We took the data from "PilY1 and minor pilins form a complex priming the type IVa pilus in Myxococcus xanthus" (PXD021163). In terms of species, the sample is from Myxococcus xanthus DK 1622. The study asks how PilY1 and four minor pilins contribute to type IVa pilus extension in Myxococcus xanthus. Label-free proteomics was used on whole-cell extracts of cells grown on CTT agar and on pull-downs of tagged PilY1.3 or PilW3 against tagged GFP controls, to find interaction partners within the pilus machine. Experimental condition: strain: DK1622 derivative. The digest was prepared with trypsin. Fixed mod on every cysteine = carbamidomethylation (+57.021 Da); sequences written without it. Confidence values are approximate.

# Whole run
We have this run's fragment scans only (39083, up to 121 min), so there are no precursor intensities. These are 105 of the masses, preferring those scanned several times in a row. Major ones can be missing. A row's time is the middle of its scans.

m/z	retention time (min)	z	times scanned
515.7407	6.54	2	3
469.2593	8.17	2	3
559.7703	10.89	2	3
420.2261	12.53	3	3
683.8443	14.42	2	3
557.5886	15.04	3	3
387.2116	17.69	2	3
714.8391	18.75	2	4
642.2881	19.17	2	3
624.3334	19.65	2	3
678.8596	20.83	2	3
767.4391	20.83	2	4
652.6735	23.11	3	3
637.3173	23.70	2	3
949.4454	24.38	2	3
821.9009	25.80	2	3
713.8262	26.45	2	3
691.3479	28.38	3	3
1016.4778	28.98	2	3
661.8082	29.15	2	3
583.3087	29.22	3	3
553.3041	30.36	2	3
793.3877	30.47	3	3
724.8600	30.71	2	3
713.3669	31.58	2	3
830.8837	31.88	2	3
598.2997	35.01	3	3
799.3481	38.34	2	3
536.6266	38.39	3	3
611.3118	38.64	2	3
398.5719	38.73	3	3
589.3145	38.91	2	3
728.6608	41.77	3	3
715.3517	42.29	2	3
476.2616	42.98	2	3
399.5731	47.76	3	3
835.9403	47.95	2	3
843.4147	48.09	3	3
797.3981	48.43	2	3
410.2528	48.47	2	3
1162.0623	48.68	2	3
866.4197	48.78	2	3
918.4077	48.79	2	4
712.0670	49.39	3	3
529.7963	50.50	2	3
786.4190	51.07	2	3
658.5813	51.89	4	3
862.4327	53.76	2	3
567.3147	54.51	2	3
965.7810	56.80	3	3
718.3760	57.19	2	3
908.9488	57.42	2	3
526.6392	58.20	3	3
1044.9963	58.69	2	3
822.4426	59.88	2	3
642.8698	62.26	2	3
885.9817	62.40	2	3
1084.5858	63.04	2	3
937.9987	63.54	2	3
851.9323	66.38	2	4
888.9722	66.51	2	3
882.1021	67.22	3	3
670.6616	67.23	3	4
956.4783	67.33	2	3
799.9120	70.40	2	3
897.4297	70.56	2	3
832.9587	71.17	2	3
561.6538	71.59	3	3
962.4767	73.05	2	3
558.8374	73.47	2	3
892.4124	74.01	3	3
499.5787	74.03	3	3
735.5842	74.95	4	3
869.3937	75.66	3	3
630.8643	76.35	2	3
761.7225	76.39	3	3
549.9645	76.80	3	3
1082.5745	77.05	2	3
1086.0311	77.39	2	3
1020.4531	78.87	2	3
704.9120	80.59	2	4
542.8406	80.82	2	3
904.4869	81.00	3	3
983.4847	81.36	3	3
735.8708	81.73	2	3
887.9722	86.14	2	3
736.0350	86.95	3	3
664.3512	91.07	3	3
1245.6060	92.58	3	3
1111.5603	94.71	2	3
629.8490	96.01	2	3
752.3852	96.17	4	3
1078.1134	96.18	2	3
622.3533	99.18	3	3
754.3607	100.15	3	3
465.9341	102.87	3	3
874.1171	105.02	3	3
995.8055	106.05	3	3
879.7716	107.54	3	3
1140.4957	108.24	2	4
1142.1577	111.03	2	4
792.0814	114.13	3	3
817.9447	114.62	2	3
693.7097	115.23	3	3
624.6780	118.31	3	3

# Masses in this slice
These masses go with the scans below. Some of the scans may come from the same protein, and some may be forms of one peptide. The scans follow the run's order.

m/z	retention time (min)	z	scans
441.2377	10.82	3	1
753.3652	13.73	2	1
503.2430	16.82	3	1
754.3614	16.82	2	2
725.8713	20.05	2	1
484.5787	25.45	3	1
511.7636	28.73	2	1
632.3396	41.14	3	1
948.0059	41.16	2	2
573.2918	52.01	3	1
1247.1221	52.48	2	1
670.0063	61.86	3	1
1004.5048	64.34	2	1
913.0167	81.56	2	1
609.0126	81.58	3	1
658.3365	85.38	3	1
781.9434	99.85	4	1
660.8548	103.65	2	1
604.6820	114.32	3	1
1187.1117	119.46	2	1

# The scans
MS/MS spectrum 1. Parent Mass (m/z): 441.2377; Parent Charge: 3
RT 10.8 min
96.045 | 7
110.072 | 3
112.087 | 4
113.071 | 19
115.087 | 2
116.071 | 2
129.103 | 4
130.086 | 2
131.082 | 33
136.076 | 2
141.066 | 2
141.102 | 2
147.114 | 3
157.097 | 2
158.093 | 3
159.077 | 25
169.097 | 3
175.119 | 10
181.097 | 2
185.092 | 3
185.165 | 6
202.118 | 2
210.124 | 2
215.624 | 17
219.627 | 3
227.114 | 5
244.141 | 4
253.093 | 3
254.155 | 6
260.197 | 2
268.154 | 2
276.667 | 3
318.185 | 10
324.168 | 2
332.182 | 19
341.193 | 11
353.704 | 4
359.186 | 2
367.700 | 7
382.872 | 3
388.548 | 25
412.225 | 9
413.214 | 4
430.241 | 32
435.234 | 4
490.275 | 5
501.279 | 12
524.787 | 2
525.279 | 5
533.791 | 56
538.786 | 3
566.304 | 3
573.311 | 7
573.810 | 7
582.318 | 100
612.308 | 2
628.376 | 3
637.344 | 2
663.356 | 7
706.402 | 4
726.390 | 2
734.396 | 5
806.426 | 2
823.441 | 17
Matched peaks: y1 +R = 175.119 | y4 +PAS = 430.241 | y4^2 = 215.624 | y5 +A = 501.279 | y7 +PQ = 726.390 | y8 +P = 823.441 | y8^2 = 412.225 | y9^2 +R = 490.275 | y10^2 +S = 533.791 | y11^2 +P = 582.318 | y11^3 = 388.548 | b2 +GT = 159.077 | y1-NH3 = 158.093 | y2-H2O = 244.141 | y4-NH3 = 413.214 | y6-NH3 = 612.308 | y10-H2O^2 = 524.787 | y10-NH3^2 = 525.279 | y11-H2O^2 = 573.311 | y11-NH3^2 = 573.810 | b2-H2O = 141.066 | a2 = 131.082 | prec-H2O^3 = 435.234 | int. AP-CO = 141.102 | int. PS-CO = 157.097 | int. AP = 169.097 | int. PS = 185.092 | int. PSR = 341.193 | int. PSRPPQ = 663.356 | immonium R-NH3 = 112.087
Shortlist:
* GTPSRPPQAPASR, confident
Source protein: Aminopeptidase (MXAN_7158, Q1CWF2)

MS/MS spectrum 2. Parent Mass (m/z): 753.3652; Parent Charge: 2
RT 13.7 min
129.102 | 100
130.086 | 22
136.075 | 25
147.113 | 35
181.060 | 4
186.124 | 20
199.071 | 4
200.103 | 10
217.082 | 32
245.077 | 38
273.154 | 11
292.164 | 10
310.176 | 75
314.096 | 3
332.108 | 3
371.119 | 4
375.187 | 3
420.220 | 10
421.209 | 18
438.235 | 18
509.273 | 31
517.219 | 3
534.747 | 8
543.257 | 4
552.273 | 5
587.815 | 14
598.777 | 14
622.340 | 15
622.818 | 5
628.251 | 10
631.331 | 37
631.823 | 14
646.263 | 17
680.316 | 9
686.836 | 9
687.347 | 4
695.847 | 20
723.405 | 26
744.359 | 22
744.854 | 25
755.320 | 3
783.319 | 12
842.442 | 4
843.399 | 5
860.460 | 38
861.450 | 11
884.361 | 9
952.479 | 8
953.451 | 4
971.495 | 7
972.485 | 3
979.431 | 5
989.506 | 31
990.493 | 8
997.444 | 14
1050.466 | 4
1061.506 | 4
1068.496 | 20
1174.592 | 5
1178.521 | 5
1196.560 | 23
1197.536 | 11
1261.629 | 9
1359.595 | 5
Matched peaks: y1 +K = 147.113 | y2 +Y = 310.176 | y3 +Q = 438.235 | y4 +A = 509.273 | y6 +TL = 723.405 | y7 +H = 860.460 | y8 +E = 989.506 | y10^2 +GK = 587.815 | y11 +S = 1261.629 | y11^2 = 631.331 | y12^2 +E = 695.847 | b2 +DE = 245.077 | b3 +S = 332.108 | b5 +GK = 517.219 | b6 +E = 646.263 | b7 +H = 783.319 | b8 +T = 884.361 | b9 +L = 997.444 | b10 +A = 1068.496 | b10^2 = 534.747 | b11 +Q = 1196.560 | b11^2 = 598.777 | b12 +Y = 1359.595 | b12^2 = 680.316 | y1-H2O = 129.102 | y1-NH3 = 130.086 | y2-H2O = 292.164 | y3-H2O = 420.220 | y3-NH3 = 421.209 | y7-H2O = 842.442 | y8-H2O = 971.495 | y8-NH3 = 972.485 | y11-NH3^2 = 622.818 | y12-H2O^2 = 686.836 | y12-NH3^2 = 687.347 | b3-H2O = 314.096 | b4-H2O = 371.119 | b6-H2O = 628.251 | b9-H2O = 979.431 | b10-H2O = 1050.466 | b11-H2O = 1178.521 | a2 = 217.082 | prec-H2O^2 = 744.359 | prec-NH3^2 = 744.854 | int. GK = 186.124 | int. AQ = 200.103 | int. SGK = 273.154 | immonium Y = 136.075
Shortlist:
* DESGKEHTLAQYK, confident
Source protein: Thioredoxin domain-containing protein (MXAN_0290, Q1DFK3)

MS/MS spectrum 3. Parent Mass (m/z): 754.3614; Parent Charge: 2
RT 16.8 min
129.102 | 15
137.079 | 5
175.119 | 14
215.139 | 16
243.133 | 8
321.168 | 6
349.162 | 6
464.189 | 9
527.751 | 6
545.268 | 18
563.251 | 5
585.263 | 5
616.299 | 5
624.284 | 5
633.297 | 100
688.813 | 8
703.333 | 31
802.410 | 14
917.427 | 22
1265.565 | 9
Matched peaks: y1 +R = 175.119 | y5 = 545.268 | y6 +A = 616.299 | y7 +S = 703.333 | y8 +V = 802.410 | y9 +D = 917.427 | y10^2 +H = 527.751 | y13 +PGG = 1265.565 | y13^2 = 633.297 | b2 +LE = 243.133 | y13-H2O^2 = 624.284 | y14-H2O^2 = 688.813 | a2 = 215.139 | int. PGGH = 349.162 | int. PGGHD = 464.189
Shortlist:
* LEPGGHDVSAPEGSR, confident
Source protein: Uncharacterized protein (MXAN_4570, Q1D3N5)

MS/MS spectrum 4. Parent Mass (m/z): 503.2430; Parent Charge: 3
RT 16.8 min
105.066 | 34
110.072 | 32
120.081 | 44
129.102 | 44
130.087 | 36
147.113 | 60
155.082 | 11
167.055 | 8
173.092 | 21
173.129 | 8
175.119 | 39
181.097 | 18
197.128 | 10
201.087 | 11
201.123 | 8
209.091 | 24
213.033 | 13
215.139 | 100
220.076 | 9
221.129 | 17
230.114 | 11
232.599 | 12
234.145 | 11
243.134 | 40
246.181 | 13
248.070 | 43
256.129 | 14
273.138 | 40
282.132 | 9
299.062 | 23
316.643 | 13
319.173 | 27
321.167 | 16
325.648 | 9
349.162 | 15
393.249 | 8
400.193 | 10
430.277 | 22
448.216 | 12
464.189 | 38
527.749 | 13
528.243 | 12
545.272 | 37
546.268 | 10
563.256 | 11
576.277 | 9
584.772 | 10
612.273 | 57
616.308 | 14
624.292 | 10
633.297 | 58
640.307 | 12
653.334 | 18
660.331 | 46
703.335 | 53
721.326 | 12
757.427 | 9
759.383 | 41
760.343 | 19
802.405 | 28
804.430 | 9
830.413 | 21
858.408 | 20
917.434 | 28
The same neutral mass as scan 3, at another charge and at about the same time. Shared peaks include that scan's y1, y5, y6, y7, y8, y9, y10^2 and y13^2.
Matched peaks: y1 +R = 175.119 | y3 +GS = 319.173 | y4 +E = 448.216 | y5 +P = 545.272 | y5^2 = 273.138 | y6 +A = 616.308 | y7 +S = 703.335 | y8 +V = 802.405 | y9 +D = 917.434 | y10^2 +H = 527.749 | y12^2 +GG = 584.772 | y13^2 +P = 633.297 | b2 +LE = 243.134 | y5-NH3 = 528.243 | y13-H2O^2 = 624.292 | a2 = 215.139 | int. SAP = 256.129 | int. PGGH = 349.162 | int. PGGHD = 464.189 | int. PGGHDV = 563.256 | immonium H = 110.072
Shortlist:
* LEPGGHDVSAPEGSR, confident
Source protein: Uncharacterized protein (MXAN_4570, Q1D3N5)

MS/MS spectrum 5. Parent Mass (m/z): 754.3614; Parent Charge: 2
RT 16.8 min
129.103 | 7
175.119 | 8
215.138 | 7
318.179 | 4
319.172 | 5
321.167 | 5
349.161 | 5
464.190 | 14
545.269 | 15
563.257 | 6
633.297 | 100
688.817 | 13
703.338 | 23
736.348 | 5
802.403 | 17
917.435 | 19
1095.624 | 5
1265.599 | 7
Same precursor as scan 3 and at about the same time. Shared peaks include scan 3's y1, y5, y7, y8, y9 and y13^2.
Matched peaks: y1 +R = 175.119 | y3 +GS = 319.172 | y5 +PE = 545.269 | y7 +SA = 703.338 | y8 +V = 802.403 | y9 +D = 917.435 | y13 = 1265.599 | y13^2 = 633.297 | y14-H2O^2 = 688.817 | a2 = 215.138 | int. PGGH = 349.161 | int. PGGHD = 464.190 | int. PGGHDV = 563.257
Shortlist:
* LEPGGHDVSAPEGSR, confident
Source protein: Uncharacterized protein (MXAN_4570, Q1D3N5)

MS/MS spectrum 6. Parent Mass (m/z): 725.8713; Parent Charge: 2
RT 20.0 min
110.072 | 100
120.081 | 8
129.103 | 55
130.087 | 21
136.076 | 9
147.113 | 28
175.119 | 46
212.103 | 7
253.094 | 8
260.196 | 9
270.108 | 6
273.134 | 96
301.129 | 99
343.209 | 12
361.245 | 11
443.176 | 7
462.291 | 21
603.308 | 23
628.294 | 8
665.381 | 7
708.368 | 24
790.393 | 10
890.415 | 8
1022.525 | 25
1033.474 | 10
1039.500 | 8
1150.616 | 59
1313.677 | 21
Matched peaks: y1 +K = 147.113 | y2 +L = 260.196 | y3 +T = 361.245 | y4 +T = 462.291 | y9 = 1022.525 | y10 +K = 1150.616 | y11 +Y = 1313.677 | b2 +HY = 301.129 | y1-H2O = 129.103 | y1-NH3 = 130.087 | a2 = 273.134 | immonium H = 110.072 | immonium Y = 136.076
Shortlist:
* HYKNDTMVTTLK, confident
Source protein: Thioredoxin domain-containing protein (MXAN_0290, Q1DFK3)

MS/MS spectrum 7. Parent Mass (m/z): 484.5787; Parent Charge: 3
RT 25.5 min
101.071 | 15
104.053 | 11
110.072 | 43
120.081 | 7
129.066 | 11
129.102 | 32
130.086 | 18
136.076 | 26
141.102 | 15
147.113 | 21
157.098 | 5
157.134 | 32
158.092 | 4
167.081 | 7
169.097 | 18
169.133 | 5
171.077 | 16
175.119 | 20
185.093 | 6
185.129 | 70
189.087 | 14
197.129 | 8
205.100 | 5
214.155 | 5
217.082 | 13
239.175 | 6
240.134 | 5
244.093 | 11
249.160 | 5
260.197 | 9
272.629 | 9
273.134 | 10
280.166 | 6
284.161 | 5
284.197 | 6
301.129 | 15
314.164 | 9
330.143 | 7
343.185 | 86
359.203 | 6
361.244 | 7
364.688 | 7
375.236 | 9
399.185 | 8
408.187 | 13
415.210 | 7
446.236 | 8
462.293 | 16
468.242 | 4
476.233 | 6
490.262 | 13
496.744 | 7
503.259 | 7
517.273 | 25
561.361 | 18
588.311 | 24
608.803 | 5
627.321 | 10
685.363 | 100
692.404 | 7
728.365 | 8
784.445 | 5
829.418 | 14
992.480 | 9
Compared with scan 6, this peptide measures about 0.99 Da heavier. The peaks in common include that scan's b2, y1, y2, y3 and y4.
Matched peaks: y1 +K = 147.113 | y2 +L = 260.197 | y3 +T = 361.244 | y4 +T = 462.293 | y5 +V = 561.361 | y6 +M = 692.404 | b2 +HY = 301.129 | b4^2 +KN[Deamidated] = 272.629 | b5^2 +D = 330.143 | y1-H2O = 129.102 | y1-NH3 = 130.086 | a2 = 273.134 | immonium M = 104.053 | immonium H = 110.072 | immonium Y = 136.076
Shortlist:
* HYKN[Deamidated]DTMVTTLK, confident
Source protein: Thioredoxin domain-containing protein (MXAN_0290, Q1DFK3)

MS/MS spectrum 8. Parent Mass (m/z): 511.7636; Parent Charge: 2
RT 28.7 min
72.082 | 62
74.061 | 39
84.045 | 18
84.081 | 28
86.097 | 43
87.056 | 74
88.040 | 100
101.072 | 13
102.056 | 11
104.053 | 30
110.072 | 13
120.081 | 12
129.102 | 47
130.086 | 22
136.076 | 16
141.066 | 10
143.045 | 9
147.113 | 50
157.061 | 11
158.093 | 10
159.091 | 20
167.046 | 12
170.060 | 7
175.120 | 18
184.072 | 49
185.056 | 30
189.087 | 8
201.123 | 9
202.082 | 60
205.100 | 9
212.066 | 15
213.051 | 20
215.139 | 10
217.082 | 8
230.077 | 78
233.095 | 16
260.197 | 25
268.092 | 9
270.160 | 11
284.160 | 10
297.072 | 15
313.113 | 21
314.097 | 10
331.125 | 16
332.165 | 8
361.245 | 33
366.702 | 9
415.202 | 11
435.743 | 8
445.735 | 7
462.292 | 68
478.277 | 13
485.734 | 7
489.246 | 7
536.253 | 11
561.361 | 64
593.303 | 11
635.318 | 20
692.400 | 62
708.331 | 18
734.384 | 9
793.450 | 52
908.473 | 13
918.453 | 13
Against scan 6, this peptide measures about 428.22 Da lighter. The peaks in common include that scan's y1, y2, y3 and y4.
Matched peaks: y1 +K = 147.113 | y2 +L = 260.197 | y3 +T = 361.245 | y4 +T = 462.292 | y5 +V = 561.361 | y6 +M = 692.400 | y7 +T = 793.450 | y8 +D = 908.473 | b2 +ND = 230.077 | b3 +T = 331.125 | y1-H2O = 129.102 | y1-NH3 = 130.086 | y8-H2O^2 = 445.735 | b2-H2O = 212.066 | b2-NH3 = 213.051 | b3-H2O = 313.113 | b3-NH3 = 314.097 | a1 = 87.056 | a2 = 202.082 | int. DT-CO = 189.087 | int. VT = 201.123 | int. TM-CO = 205.100 | int. TL = 215.139 | int. DT = 217.082 | int. TM = 233.095 | int. TMV = 332.165 | immonium V = 72.082 | immonium T = 74.061 | immonium K-NH3 = 84.081 | immonium L/I = 86.097 | immonium D = 88.040 | immonium M = 104.053
Shortlist:
* NDTMVTTLK, confident
Source protein: Thioredoxin domain-containing protein (MXAN_0290, Q1DFK3)

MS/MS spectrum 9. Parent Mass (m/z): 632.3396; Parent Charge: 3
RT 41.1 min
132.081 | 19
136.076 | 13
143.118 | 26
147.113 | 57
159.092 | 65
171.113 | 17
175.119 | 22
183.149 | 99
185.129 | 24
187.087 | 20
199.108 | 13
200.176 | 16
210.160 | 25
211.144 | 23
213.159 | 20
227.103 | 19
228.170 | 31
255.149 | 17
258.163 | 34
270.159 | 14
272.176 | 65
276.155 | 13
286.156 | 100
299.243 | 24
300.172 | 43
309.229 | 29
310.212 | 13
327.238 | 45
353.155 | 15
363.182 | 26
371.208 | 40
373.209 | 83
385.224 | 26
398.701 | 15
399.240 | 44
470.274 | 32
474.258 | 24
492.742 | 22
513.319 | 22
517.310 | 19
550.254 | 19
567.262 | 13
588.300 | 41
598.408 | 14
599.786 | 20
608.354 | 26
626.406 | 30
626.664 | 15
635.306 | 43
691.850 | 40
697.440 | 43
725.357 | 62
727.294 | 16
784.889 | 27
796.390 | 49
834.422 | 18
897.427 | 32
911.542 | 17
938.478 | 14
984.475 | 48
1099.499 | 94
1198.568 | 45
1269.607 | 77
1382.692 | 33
Matched peaks: y1 +K = 147.113 | y2 +E = 276.155 | y3 +P = 373.209 | y4 +T = 474.258 | y5 +N = 588.300 | y6 +H = 725.357 | y6^2 = 363.182 | y7 +A = 796.390 | y7^2 = 398.701 | y9 +ST = 984.475 | y9^2 = 492.742 | y10 +D = 1099.499 | y10^2 = 550.254 | y11 +V = 1198.568 | y11^2 = 599.786 | y12 +A = 1269.607 | y12^2 = 635.306 | y13 +L = 1382.692 | y13^2 = 691.850 | y14^2 +W = 784.889 | y15^2 +V = 834.422 | b2 +KV = 228.170 | b3 +V = 327.238 | b4 +W = 513.319 | b5 +L = 626.406 | b6 +A = 697.440 | b8 +VD = 911.542 | b2-H2O = 210.160 | b2-NH3 = 211.144 | b3-H2O = 309.229 | b3-NH3 = 310.212 | a2 = 200.176 | a3 = 299.243 | a5 = 598.408 | prec-NH3^3 = 626.664 | int. AV-CO = 143.118 | int. AV = 171.113 | int. LA = 185.129 | int. TP = 199.108 | int. PE = 227.103 | int. WL-CO = 272.176 | int. VW = 286.156 | int. WL = 300.172 | int. HNT = 353.155 | int. WLA = 371.208 | int. VVW = 385.224 | int. VWL = 399.240 | int. VWLA = 470.274 | immonium W = 159.092
Shortlist:
* KVVWLAVDSTAHNTPEK, confident
Source protein: Thioredoxin domain-containing protein (MXAN_0290, Q1DFK3)

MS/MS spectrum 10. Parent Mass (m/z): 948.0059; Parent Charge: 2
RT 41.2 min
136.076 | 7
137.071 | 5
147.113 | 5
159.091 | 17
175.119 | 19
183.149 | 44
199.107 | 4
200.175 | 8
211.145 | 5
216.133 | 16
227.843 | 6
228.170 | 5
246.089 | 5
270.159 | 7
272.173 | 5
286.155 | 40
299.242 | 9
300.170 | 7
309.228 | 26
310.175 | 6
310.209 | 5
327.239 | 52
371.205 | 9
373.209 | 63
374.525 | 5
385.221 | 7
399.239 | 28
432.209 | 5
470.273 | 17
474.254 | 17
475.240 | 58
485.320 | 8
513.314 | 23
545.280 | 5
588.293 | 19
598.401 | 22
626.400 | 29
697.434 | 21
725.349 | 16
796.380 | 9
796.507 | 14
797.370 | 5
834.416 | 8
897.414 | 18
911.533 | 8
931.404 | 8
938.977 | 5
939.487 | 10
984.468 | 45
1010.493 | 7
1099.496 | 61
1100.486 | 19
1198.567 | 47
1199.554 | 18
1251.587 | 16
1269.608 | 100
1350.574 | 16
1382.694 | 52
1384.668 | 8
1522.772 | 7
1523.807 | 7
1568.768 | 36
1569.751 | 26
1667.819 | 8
Same neutral mass as scan 9, in a different charge state and at about the same time. Shared peaks include scan 9's y6, y7, y9, y10, y11, y12, y13 and y15^2.
Matched peaks: y1 +K = 147.113 | y3 +PE = 373.209 | y4 +T = 474.254 | y5 +N = 588.293 | y6 +H = 725.349 | y7 +A = 796.380 | y9 +ST = 984.468 | y10 +D = 1099.496 | y11 +V = 1198.567 | y12 +A = 1269.608 | y13 +L = 1382.694 | y14 +W = 1568.768 | y15 +V = 1667.819 | y15^2 = 834.416 | b2 +KV = 228.170 | b3 +V = 327.239 | b4 +W = 513.314 | b5 +L = 626.400 | b6 +A = 697.434 | b7 +V = 796.507 | b8 +D = 911.533 | b14 = 1522.772 | y12-H2O = 1251.587 | b2-NH3 = 211.145 | b3-H2O = 309.228 | b3-NH3 = 310.209 | a2 = 200.175 | a3 = 299.242 | a4 = 485.320 | a5 = 598.401 | prec-NH3^2 = 939.487 | int. TP = 199.107 | int. WL-CO = 272.173 | int. VW = 286.155 | int. WL = 300.170 | int. WLA = 371.205 | int. VVW = 385.221 | int. VWL = 399.239 | int. VWLA = 470.273 | immonium W = 159.091
Shortlist:
* KVVWLAVDSTAHNTPEK, confident
Source protein: Thioredoxin domain-containing protein (MXAN_0290, Q1DFK3)

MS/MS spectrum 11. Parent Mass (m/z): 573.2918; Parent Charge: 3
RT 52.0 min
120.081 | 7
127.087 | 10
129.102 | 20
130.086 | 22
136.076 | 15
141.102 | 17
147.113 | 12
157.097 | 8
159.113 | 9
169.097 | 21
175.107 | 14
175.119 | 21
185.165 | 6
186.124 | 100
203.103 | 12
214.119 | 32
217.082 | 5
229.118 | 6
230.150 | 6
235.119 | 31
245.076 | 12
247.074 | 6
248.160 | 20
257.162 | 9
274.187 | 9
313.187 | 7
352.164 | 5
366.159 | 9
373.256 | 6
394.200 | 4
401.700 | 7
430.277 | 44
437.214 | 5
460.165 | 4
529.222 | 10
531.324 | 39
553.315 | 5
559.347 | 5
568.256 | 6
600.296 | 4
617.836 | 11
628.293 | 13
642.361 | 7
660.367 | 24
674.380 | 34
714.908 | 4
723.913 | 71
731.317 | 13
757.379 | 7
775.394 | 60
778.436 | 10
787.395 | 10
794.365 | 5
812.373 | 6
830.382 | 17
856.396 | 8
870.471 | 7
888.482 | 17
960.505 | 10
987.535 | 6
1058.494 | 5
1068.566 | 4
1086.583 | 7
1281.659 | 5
Matched peaks: y1 +R = 175.119 | y2 +V = 274.187 | y3 +V = 373.256 | y4 +G = 430.277 | y5 +T = 531.324 | y6 +E = 660.367 | y7 +D = 775.394 | y8 +I = 888.482 | y11 +MYV = 1281.659 | b2 +TT = 203.103 | b4 +PH = 437.214 | b5 +M = 568.256 | b6 +Y = 731.317 | b6^2 = 366.159 | b7 +V = 830.382 | b9 +ID = 1058.494 | y2-NH3 = 257.162 | y6-H2O = 642.361 | y7-H2O = 757.379 | y8-H2O = 870.471 | b7-H2O = 812.373 | a2 = 175.107 | int. PHMY = 529.222 | int. PHMYV = 628.293 | immonium Y = 136.076
Shortlist:
* TTPHMYVIDETGVVR, confident
Source protein: Thioredoxin domain-containing protein (MXAN_0290, Q1DFK3)

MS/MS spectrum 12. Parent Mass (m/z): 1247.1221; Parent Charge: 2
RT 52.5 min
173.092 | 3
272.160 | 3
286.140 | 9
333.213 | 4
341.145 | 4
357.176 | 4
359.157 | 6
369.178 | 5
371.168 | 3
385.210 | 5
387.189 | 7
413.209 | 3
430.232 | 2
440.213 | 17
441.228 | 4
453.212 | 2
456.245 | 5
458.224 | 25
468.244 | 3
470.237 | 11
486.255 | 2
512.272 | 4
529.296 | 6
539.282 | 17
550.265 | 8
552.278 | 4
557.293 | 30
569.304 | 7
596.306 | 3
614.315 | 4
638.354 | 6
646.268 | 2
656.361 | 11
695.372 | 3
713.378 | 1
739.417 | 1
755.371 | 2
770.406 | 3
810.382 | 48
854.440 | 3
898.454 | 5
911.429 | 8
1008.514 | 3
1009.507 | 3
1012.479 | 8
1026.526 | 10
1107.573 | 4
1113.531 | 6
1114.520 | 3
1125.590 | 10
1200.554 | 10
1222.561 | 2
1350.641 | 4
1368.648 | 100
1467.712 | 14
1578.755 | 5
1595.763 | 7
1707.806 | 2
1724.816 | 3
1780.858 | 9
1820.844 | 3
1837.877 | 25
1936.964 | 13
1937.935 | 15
Matched peaks: y3 +SVK = 333.213 | y5 +GC = 550.265 | y7 +PY = 810.382 | y8 +T = 911.429 | y9 +T = 1012.479 | y10 +T = 1113.531 | y11 +S = 1200.554 | y13 +PA = 1368.648 | y14 +V = 1467.712 | y15 +Q = 1595.763 | y17 +GQ = 1780.858 | y18 +G = 1837.877 | y19 +V = 1936.964 | b2 +TA = 173.092 | b3 +V = 272.160 | b4 +D = 387.189 | b5 +A = 458.224 | b6 +V = 557.293 | b7 +V = 656.361 | b8 +G = 713.378 | b9 +G = 770.406 | b10 +Q = 898.454 | b11 +Q = 1026.526 | b12 +V = 1125.590 | y13-H2O = 1350.641 | y15-NH3 = 1578.755 | y18-NH3 = 1820.844 | b4-H2O = 369.178 | b5-H2O = 440.213 | b6-H2O = 539.282 | b7-H2O = 638.354 | b8-H2O = 695.372 | b11-H2O = 1008.514 | b12-H2O = 1107.573 | a5 = 430.232 | a6 = 529.296 | int. AVD = 286.140 | int. AVDA = 357.176 | int. GGQQ = 371.168 | int. VDAV = 385.210
Shortlist:
* TAVDAVVGGQQVPASTTTPYGCSVK, confident
Source protein: Thioredoxin domain-containing protein (MXAN_0290, Q1DFK3)

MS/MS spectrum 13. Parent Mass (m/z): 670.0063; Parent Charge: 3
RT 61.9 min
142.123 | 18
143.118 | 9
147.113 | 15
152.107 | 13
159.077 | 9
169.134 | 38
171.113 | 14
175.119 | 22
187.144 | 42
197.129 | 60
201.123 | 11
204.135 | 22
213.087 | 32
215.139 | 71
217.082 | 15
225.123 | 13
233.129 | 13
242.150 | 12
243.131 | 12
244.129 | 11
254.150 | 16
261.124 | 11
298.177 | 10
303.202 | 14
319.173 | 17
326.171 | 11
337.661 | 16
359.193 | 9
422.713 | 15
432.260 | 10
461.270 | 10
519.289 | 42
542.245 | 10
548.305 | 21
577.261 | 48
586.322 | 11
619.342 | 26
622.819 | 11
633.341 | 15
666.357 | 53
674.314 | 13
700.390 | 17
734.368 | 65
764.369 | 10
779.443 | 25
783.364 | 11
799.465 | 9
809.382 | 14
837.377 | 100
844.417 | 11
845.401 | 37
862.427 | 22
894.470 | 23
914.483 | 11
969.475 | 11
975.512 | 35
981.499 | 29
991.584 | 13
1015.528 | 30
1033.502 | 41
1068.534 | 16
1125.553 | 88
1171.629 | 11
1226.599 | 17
Matched peaks: y1 +K = 147.113 | y2 +G = 204.135 | y3 +V = 303.202 | y3^2 = 152.107 | y5 +GT = 461.270 | y6 +S = 548.305 | y7 +A = 619.342 | y8 +D = 734.368 | y9 +Q = 862.427 | y10 +L = 975.512 | y12 +PV = 1171.629 | y12^2 = 586.322 | b2 +KD = 244.129 | b5 +EGF = 577.261 | b6 +P = 674.314 | b6^2 = 337.661 | b7 +Y = 837.377 | b9 +PV = 1033.502 | y9-H2O = 844.417 | y9-NH3 = 845.401 | y9-H2O^2 = 422.713 | a7 = 809.382
Shortlist:
* KDEGFPYPVLQDASGTVGK, confident
Source protein: Thioredoxin domain-containing protein (MXAN_0290, Q1DFK3)

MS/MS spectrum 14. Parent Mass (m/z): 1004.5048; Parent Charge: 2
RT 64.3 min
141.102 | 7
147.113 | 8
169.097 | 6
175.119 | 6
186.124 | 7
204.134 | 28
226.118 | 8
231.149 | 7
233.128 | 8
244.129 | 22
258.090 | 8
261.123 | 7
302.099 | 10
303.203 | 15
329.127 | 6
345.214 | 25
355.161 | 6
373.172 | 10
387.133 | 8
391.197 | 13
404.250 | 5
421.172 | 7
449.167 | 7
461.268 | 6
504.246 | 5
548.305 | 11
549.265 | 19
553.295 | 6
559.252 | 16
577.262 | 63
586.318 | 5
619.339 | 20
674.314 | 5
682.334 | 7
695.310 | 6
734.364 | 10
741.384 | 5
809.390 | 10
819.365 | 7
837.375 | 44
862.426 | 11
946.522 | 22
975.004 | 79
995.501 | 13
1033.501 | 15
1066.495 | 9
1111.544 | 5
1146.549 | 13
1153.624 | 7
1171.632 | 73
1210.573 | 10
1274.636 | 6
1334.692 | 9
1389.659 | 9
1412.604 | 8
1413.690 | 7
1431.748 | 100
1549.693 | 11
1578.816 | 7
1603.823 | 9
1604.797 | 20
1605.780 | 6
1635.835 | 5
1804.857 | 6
Same neutral mass as scan 13, at another charge, but 2 min later. Recurring here: scan 13's y3, y5, y6, y7, y8, y9, y12 and y12^2.
Matched peaks: y1 +K = 147.113 | y2 +G = 204.134 | y3 +V = 303.203 | y4 +T = 404.250 | y5 +G = 461.268 | y6 +S = 548.305 | y7 +A = 619.339 | y8 +D = 734.364 | y9 +Q = 862.426 | y12 +PVL = 1171.632 | y12^2 = 586.318 | y13 +Y = 1334.692 | y14 +P = 1431.748 | y15 +F = 1578.816 | y16 +G = 1635.835 | b2 +KD = 244.129 | b3 +E = 373.172 | b5 +GF = 577.262 | b6 +P = 674.314 | b7 +Y = 837.375 | b9 +PV = 1033.501 | b11 +LQ = 1274.636 | b12 +D = 1389.659 | b17 = 1804.857 | y2-H2O = 186.124 | y12-H2O = 1153.624 | b2-H2O = 226.118 | b3-H2O = 355.161 | b5-H2O = 559.252 | b7-H2O = 819.365 | a5 = 549.265 | prec-H2O^2 = 995.501 | int. PY-CO = 233.128 | int. PY = 261.123 | int. DEG = 302.099 | int. DEGF = 449.167 | int. PVLQD = 553.295
Shortlist:
* KDEGFPYPVLQDASGTVGK, confident
Source protein: Thioredoxin domain-containing protein (MXAN_0290, Q1DFK3)

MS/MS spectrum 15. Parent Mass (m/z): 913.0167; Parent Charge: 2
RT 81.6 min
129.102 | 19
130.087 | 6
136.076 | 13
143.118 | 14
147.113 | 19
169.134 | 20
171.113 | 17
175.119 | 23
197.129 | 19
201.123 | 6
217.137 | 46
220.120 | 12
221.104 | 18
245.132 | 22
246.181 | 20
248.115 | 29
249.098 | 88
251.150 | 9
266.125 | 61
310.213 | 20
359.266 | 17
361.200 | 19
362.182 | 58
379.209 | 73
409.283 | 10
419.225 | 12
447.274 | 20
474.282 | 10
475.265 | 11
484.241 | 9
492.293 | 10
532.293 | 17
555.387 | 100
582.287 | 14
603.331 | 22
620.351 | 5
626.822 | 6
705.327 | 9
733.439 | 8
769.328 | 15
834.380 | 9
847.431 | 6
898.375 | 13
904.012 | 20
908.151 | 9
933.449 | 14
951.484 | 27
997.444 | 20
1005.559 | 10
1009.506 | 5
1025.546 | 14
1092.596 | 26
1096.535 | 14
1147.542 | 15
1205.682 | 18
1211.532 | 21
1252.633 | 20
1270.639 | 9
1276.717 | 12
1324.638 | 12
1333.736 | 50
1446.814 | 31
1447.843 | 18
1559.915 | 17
Matched peaks: y1 +K = 147.113 | y2 +V = 246.181 | y3 +L = 359.266 | y5 +PV = 555.387 | y9 = 1005.559 | y10 +S = 1092.596 | y11 +L = 1205.682 | y12 +A = 1276.717 | y13 +G = 1333.736 | y14 +I = 1446.814 | y15 +L = 1559.915 | b2 +QH = 266.125 | b3 +L = 379.209 | b4 +I = 492.293 | b6 +GA = 620.351 | b7 +L = 733.439 | b12 = 1270.639 | y1-H2O = 129.102 | y1-NH3 = 130.087 | b2-H2O = 248.115 | b2-NH3 = 249.098 | b3-H2O = 361.200 | b3-NH3 = 362.182 | b4-H2O = 474.282 | b4-NH3 = 475.265 | b5-NH3 = 532.293 | b12-H2O = 1252.633 | b12-H2O^2 = 626.822 | prec-H2O^2 = 904.012 | int. PV-CO = 169.134 | int. PV = 197.129 | int. LS = 201.123 | int. HL = 251.150 | int. PVL = 310.213 | int. PVLV = 409.283
Shortlist:
* QHLIGALSSFTDPVLVK, confident
Source protein: Aminopeptidase (MXAN_7158, Q1CWF2)
Looks chimeric with: GLETTLDVVEGM[Oxidation]QFDR/2 at m/z 913.44, with b2 = 171.113 | y1 = 175.119 | y6 = 769.328 | y7 = 898.375 | y8 = 997.444 | y10 = 1211.532

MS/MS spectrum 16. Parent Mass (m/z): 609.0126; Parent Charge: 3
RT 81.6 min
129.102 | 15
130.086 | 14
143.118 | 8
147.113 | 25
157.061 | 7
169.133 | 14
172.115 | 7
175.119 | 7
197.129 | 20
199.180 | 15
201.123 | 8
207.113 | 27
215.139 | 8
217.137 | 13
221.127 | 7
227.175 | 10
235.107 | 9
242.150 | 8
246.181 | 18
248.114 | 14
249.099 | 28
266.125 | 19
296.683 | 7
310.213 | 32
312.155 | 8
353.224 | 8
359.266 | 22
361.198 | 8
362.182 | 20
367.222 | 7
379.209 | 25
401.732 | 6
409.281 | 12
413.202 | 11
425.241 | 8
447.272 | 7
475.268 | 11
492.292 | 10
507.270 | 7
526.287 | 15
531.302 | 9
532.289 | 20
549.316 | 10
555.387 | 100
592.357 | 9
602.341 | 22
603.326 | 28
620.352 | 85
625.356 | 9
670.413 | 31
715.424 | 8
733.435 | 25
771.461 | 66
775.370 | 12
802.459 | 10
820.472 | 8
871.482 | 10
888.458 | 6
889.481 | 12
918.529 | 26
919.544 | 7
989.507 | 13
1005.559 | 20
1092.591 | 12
The same neutral mass as scan 15, at another charge and at about the same time. The peaks in common include that scan's b6, b7, y1, y2, y3, y5, y9 and y10.
Matched peaks: y1 +K = 147.113 | y2 +V = 246.181 | y3 +L = 359.266 | y5 +PV = 555.387 | y6 +D = 670.413 | y7 +T = 771.461 | y8 +F = 918.529 | y9 +S = 1005.559 | y10 +S = 1092.591 | b2 +QH = 266.125 | b3 +L = 379.209 | b4 +I = 492.292 | b5 +G = 549.316 | b6 +A = 620.352 | b7 +L = 733.435 | b7^2 = 367.222 | b8 +S = 820.472 | y1-H2O = 129.102 | y1-NH3 = 130.086 | b2-H2O = 248.114 | b2-NH3 = 249.099 | b3-H2O = 361.198 | b3-NH3 = 362.182 | b4-NH3 = 475.268 | b5-H2O = 531.302 | b5-NH3 = 532.289 | b6-H2O = 602.341 | b7-H2O = 715.424 | b8-H2O = 802.459 | b8-H2O^2 = 401.732 | b9-H2O = 889.481 | a6 = 592.357 | int. PV-CO = 169.133 | int. PV = 197.129 | int. LI-CO = 199.180 | int. LS = 201.123 | int. SF-CO = 207.113 | int. LI = 227.175 | int. SF = 235.107 | int. IGA = 242.150 | int. PVL = 310.213 | int. DPV = 312.155 | int. PVLV = 409.281 | int. TDPV = 413.202 | int. DPVL = 425.241
Shortlist:
* QHLIGALSSFTDPVLVK, confident
Source protein: Aminopeptidase (MXAN_7158, Q1CWF2)

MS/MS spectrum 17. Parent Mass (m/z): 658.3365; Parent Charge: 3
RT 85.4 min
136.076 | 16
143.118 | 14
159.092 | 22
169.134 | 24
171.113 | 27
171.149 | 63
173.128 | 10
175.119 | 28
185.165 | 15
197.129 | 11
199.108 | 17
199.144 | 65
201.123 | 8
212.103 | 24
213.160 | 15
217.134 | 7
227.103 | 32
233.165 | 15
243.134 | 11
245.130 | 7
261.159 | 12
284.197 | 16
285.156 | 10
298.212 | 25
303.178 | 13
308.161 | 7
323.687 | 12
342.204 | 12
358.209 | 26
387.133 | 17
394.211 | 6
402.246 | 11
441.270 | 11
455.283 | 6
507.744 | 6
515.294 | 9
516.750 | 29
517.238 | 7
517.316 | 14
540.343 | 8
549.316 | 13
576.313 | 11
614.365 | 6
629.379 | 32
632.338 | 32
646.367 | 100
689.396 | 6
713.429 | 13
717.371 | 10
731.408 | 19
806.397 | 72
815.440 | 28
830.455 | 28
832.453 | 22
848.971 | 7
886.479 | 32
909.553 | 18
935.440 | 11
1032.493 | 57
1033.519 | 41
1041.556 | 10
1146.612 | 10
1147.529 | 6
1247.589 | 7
Matched peaks: y1 +R = 175.119 | y2 +Q = 303.178 | y3 +V = 402.246 | y4 +F = 549.316 | y5 +P = 646.367 | y5^2 = 323.687 | y6 +C = 806.397 | y7 +E = 935.440 | y8 +P = 1032.493 | y8^2 = 516.750 | y10 +TN = 1247.589 | b2 +VV = 199.144 | b3 +V = 298.212 | b5 +LE = 540.343 | y8-H2O^2 = 507.744 | a2 = 171.149 | int. VL-CO = 185.165 | int. PE-CO = 199.108 | int. NP = 212.103 | int. VL = 213.160 | int. PF-CO = 217.134 | int. PE = 227.103 | int. LE = 243.134 | int. PF = 245.130 | int. VLE = 342.204 | int. PEC = 387.133 | int. VVLE = 441.270 | immonium W = 159.092
Shortlist:
* VVVLEWTNPECPFVQR, confident
Source protein: Thioredoxin domain-containing protein (MXAN_0290, Q1DFK3)
Looks chimeric with: AVLFAGEPFPIR/2 at m/z 658.87, with b2 = 171.113 | b3 = 284.197 | y5 = 629.379 | y7 = 815.440 | y8 = 886.479

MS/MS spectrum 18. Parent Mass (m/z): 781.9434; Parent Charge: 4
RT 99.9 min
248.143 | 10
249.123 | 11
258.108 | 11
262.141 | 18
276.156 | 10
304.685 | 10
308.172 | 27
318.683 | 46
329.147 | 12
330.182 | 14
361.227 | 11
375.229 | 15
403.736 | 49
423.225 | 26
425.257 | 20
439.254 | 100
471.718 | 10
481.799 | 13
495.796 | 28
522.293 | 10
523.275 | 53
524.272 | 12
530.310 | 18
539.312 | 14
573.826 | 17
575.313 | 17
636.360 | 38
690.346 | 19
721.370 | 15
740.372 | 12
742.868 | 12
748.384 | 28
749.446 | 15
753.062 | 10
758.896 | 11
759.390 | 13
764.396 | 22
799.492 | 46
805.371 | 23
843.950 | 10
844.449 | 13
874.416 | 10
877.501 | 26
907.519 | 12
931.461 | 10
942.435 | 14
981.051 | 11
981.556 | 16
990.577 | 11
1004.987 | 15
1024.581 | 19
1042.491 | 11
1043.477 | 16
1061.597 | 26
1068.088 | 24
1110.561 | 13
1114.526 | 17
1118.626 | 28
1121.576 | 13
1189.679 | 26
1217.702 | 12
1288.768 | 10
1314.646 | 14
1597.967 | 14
Matched peaks: y2 +EK = 276.156 | y3 +F = 423.225 | y4 +V = 522.293 | y9 = 1061.597 | y10 +K = 1189.679 | y11 +V = 1288.768 | y14 +PVL = 1597.967 | y14^2 = 799.492 | y16^2 +TD = 907.519 | y17^2 +F = 981.051 | y18^2 +S = 1024.581 | y19^2 +S = 1068.088 | b4 = 523.275 | b4^2 = 262.141 | b5 +L = 636.360 | b5^2 = 318.683 | b6 +I = 749.446 | b6^2 = 375.229 | b7^2 +G = 403.736 | b8 +A = 877.501 | b8^2 = 439.254 | b9 +L = 990.577 | b9^2 = 495.796 | b10^2 +S = 539.312 | b14^2 = 764.396 | b16^3 +PV = 575.313 | b10-H2O^2 = 530.310 | b11-H2O^2 = 573.826 | int. FT = 249.123 | y17^2 iso1 = 981.556
Shortlist:
* TRQHLIGALSSFTDPVLVKQNLALVFEK, confident
Source protein: Aminopeptidase (MXAN_7158, Q1CWF2)

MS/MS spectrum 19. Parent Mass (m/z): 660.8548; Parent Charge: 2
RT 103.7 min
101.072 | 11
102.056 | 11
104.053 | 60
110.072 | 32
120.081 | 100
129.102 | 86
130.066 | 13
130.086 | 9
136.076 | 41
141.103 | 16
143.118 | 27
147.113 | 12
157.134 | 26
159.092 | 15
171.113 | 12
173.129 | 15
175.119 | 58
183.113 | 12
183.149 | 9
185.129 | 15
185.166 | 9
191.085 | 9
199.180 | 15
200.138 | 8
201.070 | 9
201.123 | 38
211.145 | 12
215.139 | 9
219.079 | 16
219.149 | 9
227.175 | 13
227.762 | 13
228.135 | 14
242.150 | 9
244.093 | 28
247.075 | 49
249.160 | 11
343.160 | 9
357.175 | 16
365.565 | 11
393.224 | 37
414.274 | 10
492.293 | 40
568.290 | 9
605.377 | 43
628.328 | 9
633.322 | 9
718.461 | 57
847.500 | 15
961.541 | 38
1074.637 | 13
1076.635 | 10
Matched peaks: y1 +R = 175.119 | y3 +FA = 393.224 | y4 +V = 492.293 | y5 +L = 605.377 | y6 +L = 718.461 | y7 +E = 847.500 | y8 +N = 961.541 | y9 +L = 1074.637 | b2 +MD = 247.075 | a2 = 219.079 | int. LL-CO = 199.180 | int. LN-CO = 200.138 | int. LL = 227.175 | int. LN = 228.135 | int. NE = 244.093 | int. DLN = 343.160 | int. LNE = 357.175 | immonium E = 102.056 | immonium M = 104.053 | immonium F = 120.081
Shortlist:
* MDLNELLVFAR, confident
Source protein: Transcriptional regulator, LysR family (MXAN_4356, Q1D494)

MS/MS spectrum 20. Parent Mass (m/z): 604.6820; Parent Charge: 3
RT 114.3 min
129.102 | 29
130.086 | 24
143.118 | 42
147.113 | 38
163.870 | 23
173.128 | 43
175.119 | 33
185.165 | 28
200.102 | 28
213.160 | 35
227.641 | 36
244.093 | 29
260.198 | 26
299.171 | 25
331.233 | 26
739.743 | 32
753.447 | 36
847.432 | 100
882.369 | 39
Matched peaks: y1 +K = 147.113 | y2 +L = 260.198 | y3 +A = 331.233 | y7 = 847.432 | b2 +VL = 213.160 | b7 = 753.447 | y1-H2O = 129.102 | y1-NH3 = 130.086 | a2 = 185.165 | int. AQ = 200.102 | int. DQ = 244.093 | int. AQV = 299.171
Shortlist:
* VLAQVLEIVDQCIALK, probable
Source protein: Aminopeptidase (MXAN_7158, Q1CWF2)

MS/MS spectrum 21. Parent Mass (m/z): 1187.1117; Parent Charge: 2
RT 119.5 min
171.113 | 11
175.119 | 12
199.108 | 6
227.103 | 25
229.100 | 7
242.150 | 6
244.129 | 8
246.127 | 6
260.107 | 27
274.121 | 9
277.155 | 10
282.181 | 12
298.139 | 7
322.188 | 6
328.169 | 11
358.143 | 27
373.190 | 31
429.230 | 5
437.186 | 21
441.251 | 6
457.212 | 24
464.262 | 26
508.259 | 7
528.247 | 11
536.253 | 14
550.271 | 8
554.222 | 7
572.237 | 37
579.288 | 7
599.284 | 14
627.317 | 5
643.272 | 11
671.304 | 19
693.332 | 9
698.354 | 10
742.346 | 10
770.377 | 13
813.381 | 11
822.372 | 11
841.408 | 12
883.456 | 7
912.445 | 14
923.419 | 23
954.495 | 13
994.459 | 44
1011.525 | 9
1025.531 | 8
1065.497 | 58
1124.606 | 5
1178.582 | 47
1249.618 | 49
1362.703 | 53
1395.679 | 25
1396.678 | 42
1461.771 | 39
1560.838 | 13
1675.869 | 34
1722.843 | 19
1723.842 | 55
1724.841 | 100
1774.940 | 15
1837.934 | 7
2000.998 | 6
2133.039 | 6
Matched peaks: y1 +R = 175.119 | y2 +F = 322.188 | y4 +AA = 464.262 | y5 +D = 579.288 | y6 +N = 693.332 | y7 +E = 822.372 | y8 +T = 923.419 | y9 +A = 994.459 | y10 +A = 1065.497 | y11 +L = 1178.582 | y12 +A = 1249.618 | y13 +L = 1362.703 | y14 +V = 1461.771 | y15 +V = 1560.838 | y16 +D = 1675.869 | y17 +V = 1774.940 | b2 +AV = 171.113 | b3 +A = 242.150 | b6 +PEM = 599.284 | b7 +V = 698.354 | b8 +D = 813.381 | b9 +V = 912.445 | b10 +V = 1011.525 | b11 +L = 1124.606 | int. PE-CO = 199.108 | int. PE = 227.103 | int. AAT = 244.129 | int. APE = 298.139 | int. PEM = 358.143 | int. PEMV = 457.212 | int. PEMVD = 572.237 | int. PEMVDV = 671.304
Shortlist:
* AVAPEMVDVVLALAATENDAAFR, confident
Source protein: Aminopeptidase (MXAN_7158, Q1CWF2)
Looks chimeric with: VCIYLPMVPELAYTMLACAR/2 at m/z 1186.09, with b2 = 260.107 | b3 = 373.190 | b4 = 536.253 | y12 = 1395.679 | y15 = 1722.843

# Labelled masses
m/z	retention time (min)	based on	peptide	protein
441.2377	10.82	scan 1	GTPSRPPQAPASR	Aminopeptidase (Q1CWF2)
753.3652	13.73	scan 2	DESGKEHTLAQYK	Thioredoxin domain-containing protein (Q1DFK3)
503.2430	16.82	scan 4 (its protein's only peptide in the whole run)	LEPGGHDVSAPEGSR	Uncharacterized protein (Q1D3N5) (rests on one peptide)
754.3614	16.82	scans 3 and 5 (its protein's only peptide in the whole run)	LEPGGHDVSAPEGSR	Uncharacterized protein (Q1D3N5) (rests on one peptide)
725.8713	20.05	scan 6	HYKNDTMVTTLK	Thioredoxin domain-containing protein (Q1DFK3)
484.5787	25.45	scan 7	HYKN[Deamidated]DTMVTTLK	Thioredoxin domain-containing protein (Q1DFK3)
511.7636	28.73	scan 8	NDTMVTTLK	Thioredoxin domain-containing protein (Q1DFK3)
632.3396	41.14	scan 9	KVVWLAVDSTAHNTPEK	Thioredoxin domain-containing protein (Q1DFK3)
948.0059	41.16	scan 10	KVVWLAVDSTAHNTPEK	Thioredoxin domain-containing protein (Q1DFK3)
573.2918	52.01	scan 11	TTPHMYVIDETGVVR	Thioredoxin domain-containing protein (Q1DFK3)
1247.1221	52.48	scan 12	TAVDAVVGGQQVPASTTTPYGCSVK	Thioredoxin domain-containing protein (Q1DFK3)
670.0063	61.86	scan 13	KDEGFPYPVLQDASGTVGK	Thioredoxin domain-containing protein (Q1DFK3)
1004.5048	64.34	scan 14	KDEGFPYPVLQDASGTVGK	Thioredoxin domain-containing protein (Q1DFK3)
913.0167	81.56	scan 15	QHLIGALSSFTDPVLVK	Aminopeptidase (Q1CWF2)
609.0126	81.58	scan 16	QHLIGALSSFTDPVLVK	Aminopeptidase (Q1CWF2)
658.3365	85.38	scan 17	VVVLEWTNPECPFVQR	Thioredoxin domain-containing protein (Q1DFK3)
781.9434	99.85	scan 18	TRQHLIGALSSFTDPVLVKQNLALVFEK	Aminopeptidase (Q1CWF2)
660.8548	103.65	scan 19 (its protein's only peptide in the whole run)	MDLNELLVFAR	Transcriptional regulator, LysR family (Q1D494) (rests on one peptide)
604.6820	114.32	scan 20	VLAQVLEIVDQCIALK	Aminopeptidase (Q1CWF2)
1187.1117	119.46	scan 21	AVAPEMVDVVLALAATENDAAFR	Aminopeptidase (Q1CWF2)

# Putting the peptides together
- Scans 1, 15, 16, 18, 20 and 21: 5 peptides of Aminopeptidase (MXAN_7158, Q1CWF2). These scans cover residues 727-749, 764-791, 876-891 and 905-917 of its 917 residues.
- Scans 2, 6, 7, 8, 9, 10, 11, 12, 13, 14 and 17: 8 peptides of Thioredoxin domain-containing protein (MXAN_0290, Q1DFK3). These scans cover residues 36-48, 51-78, 84-100, 106-124, 130-144 and 166-190 of its 193 residues.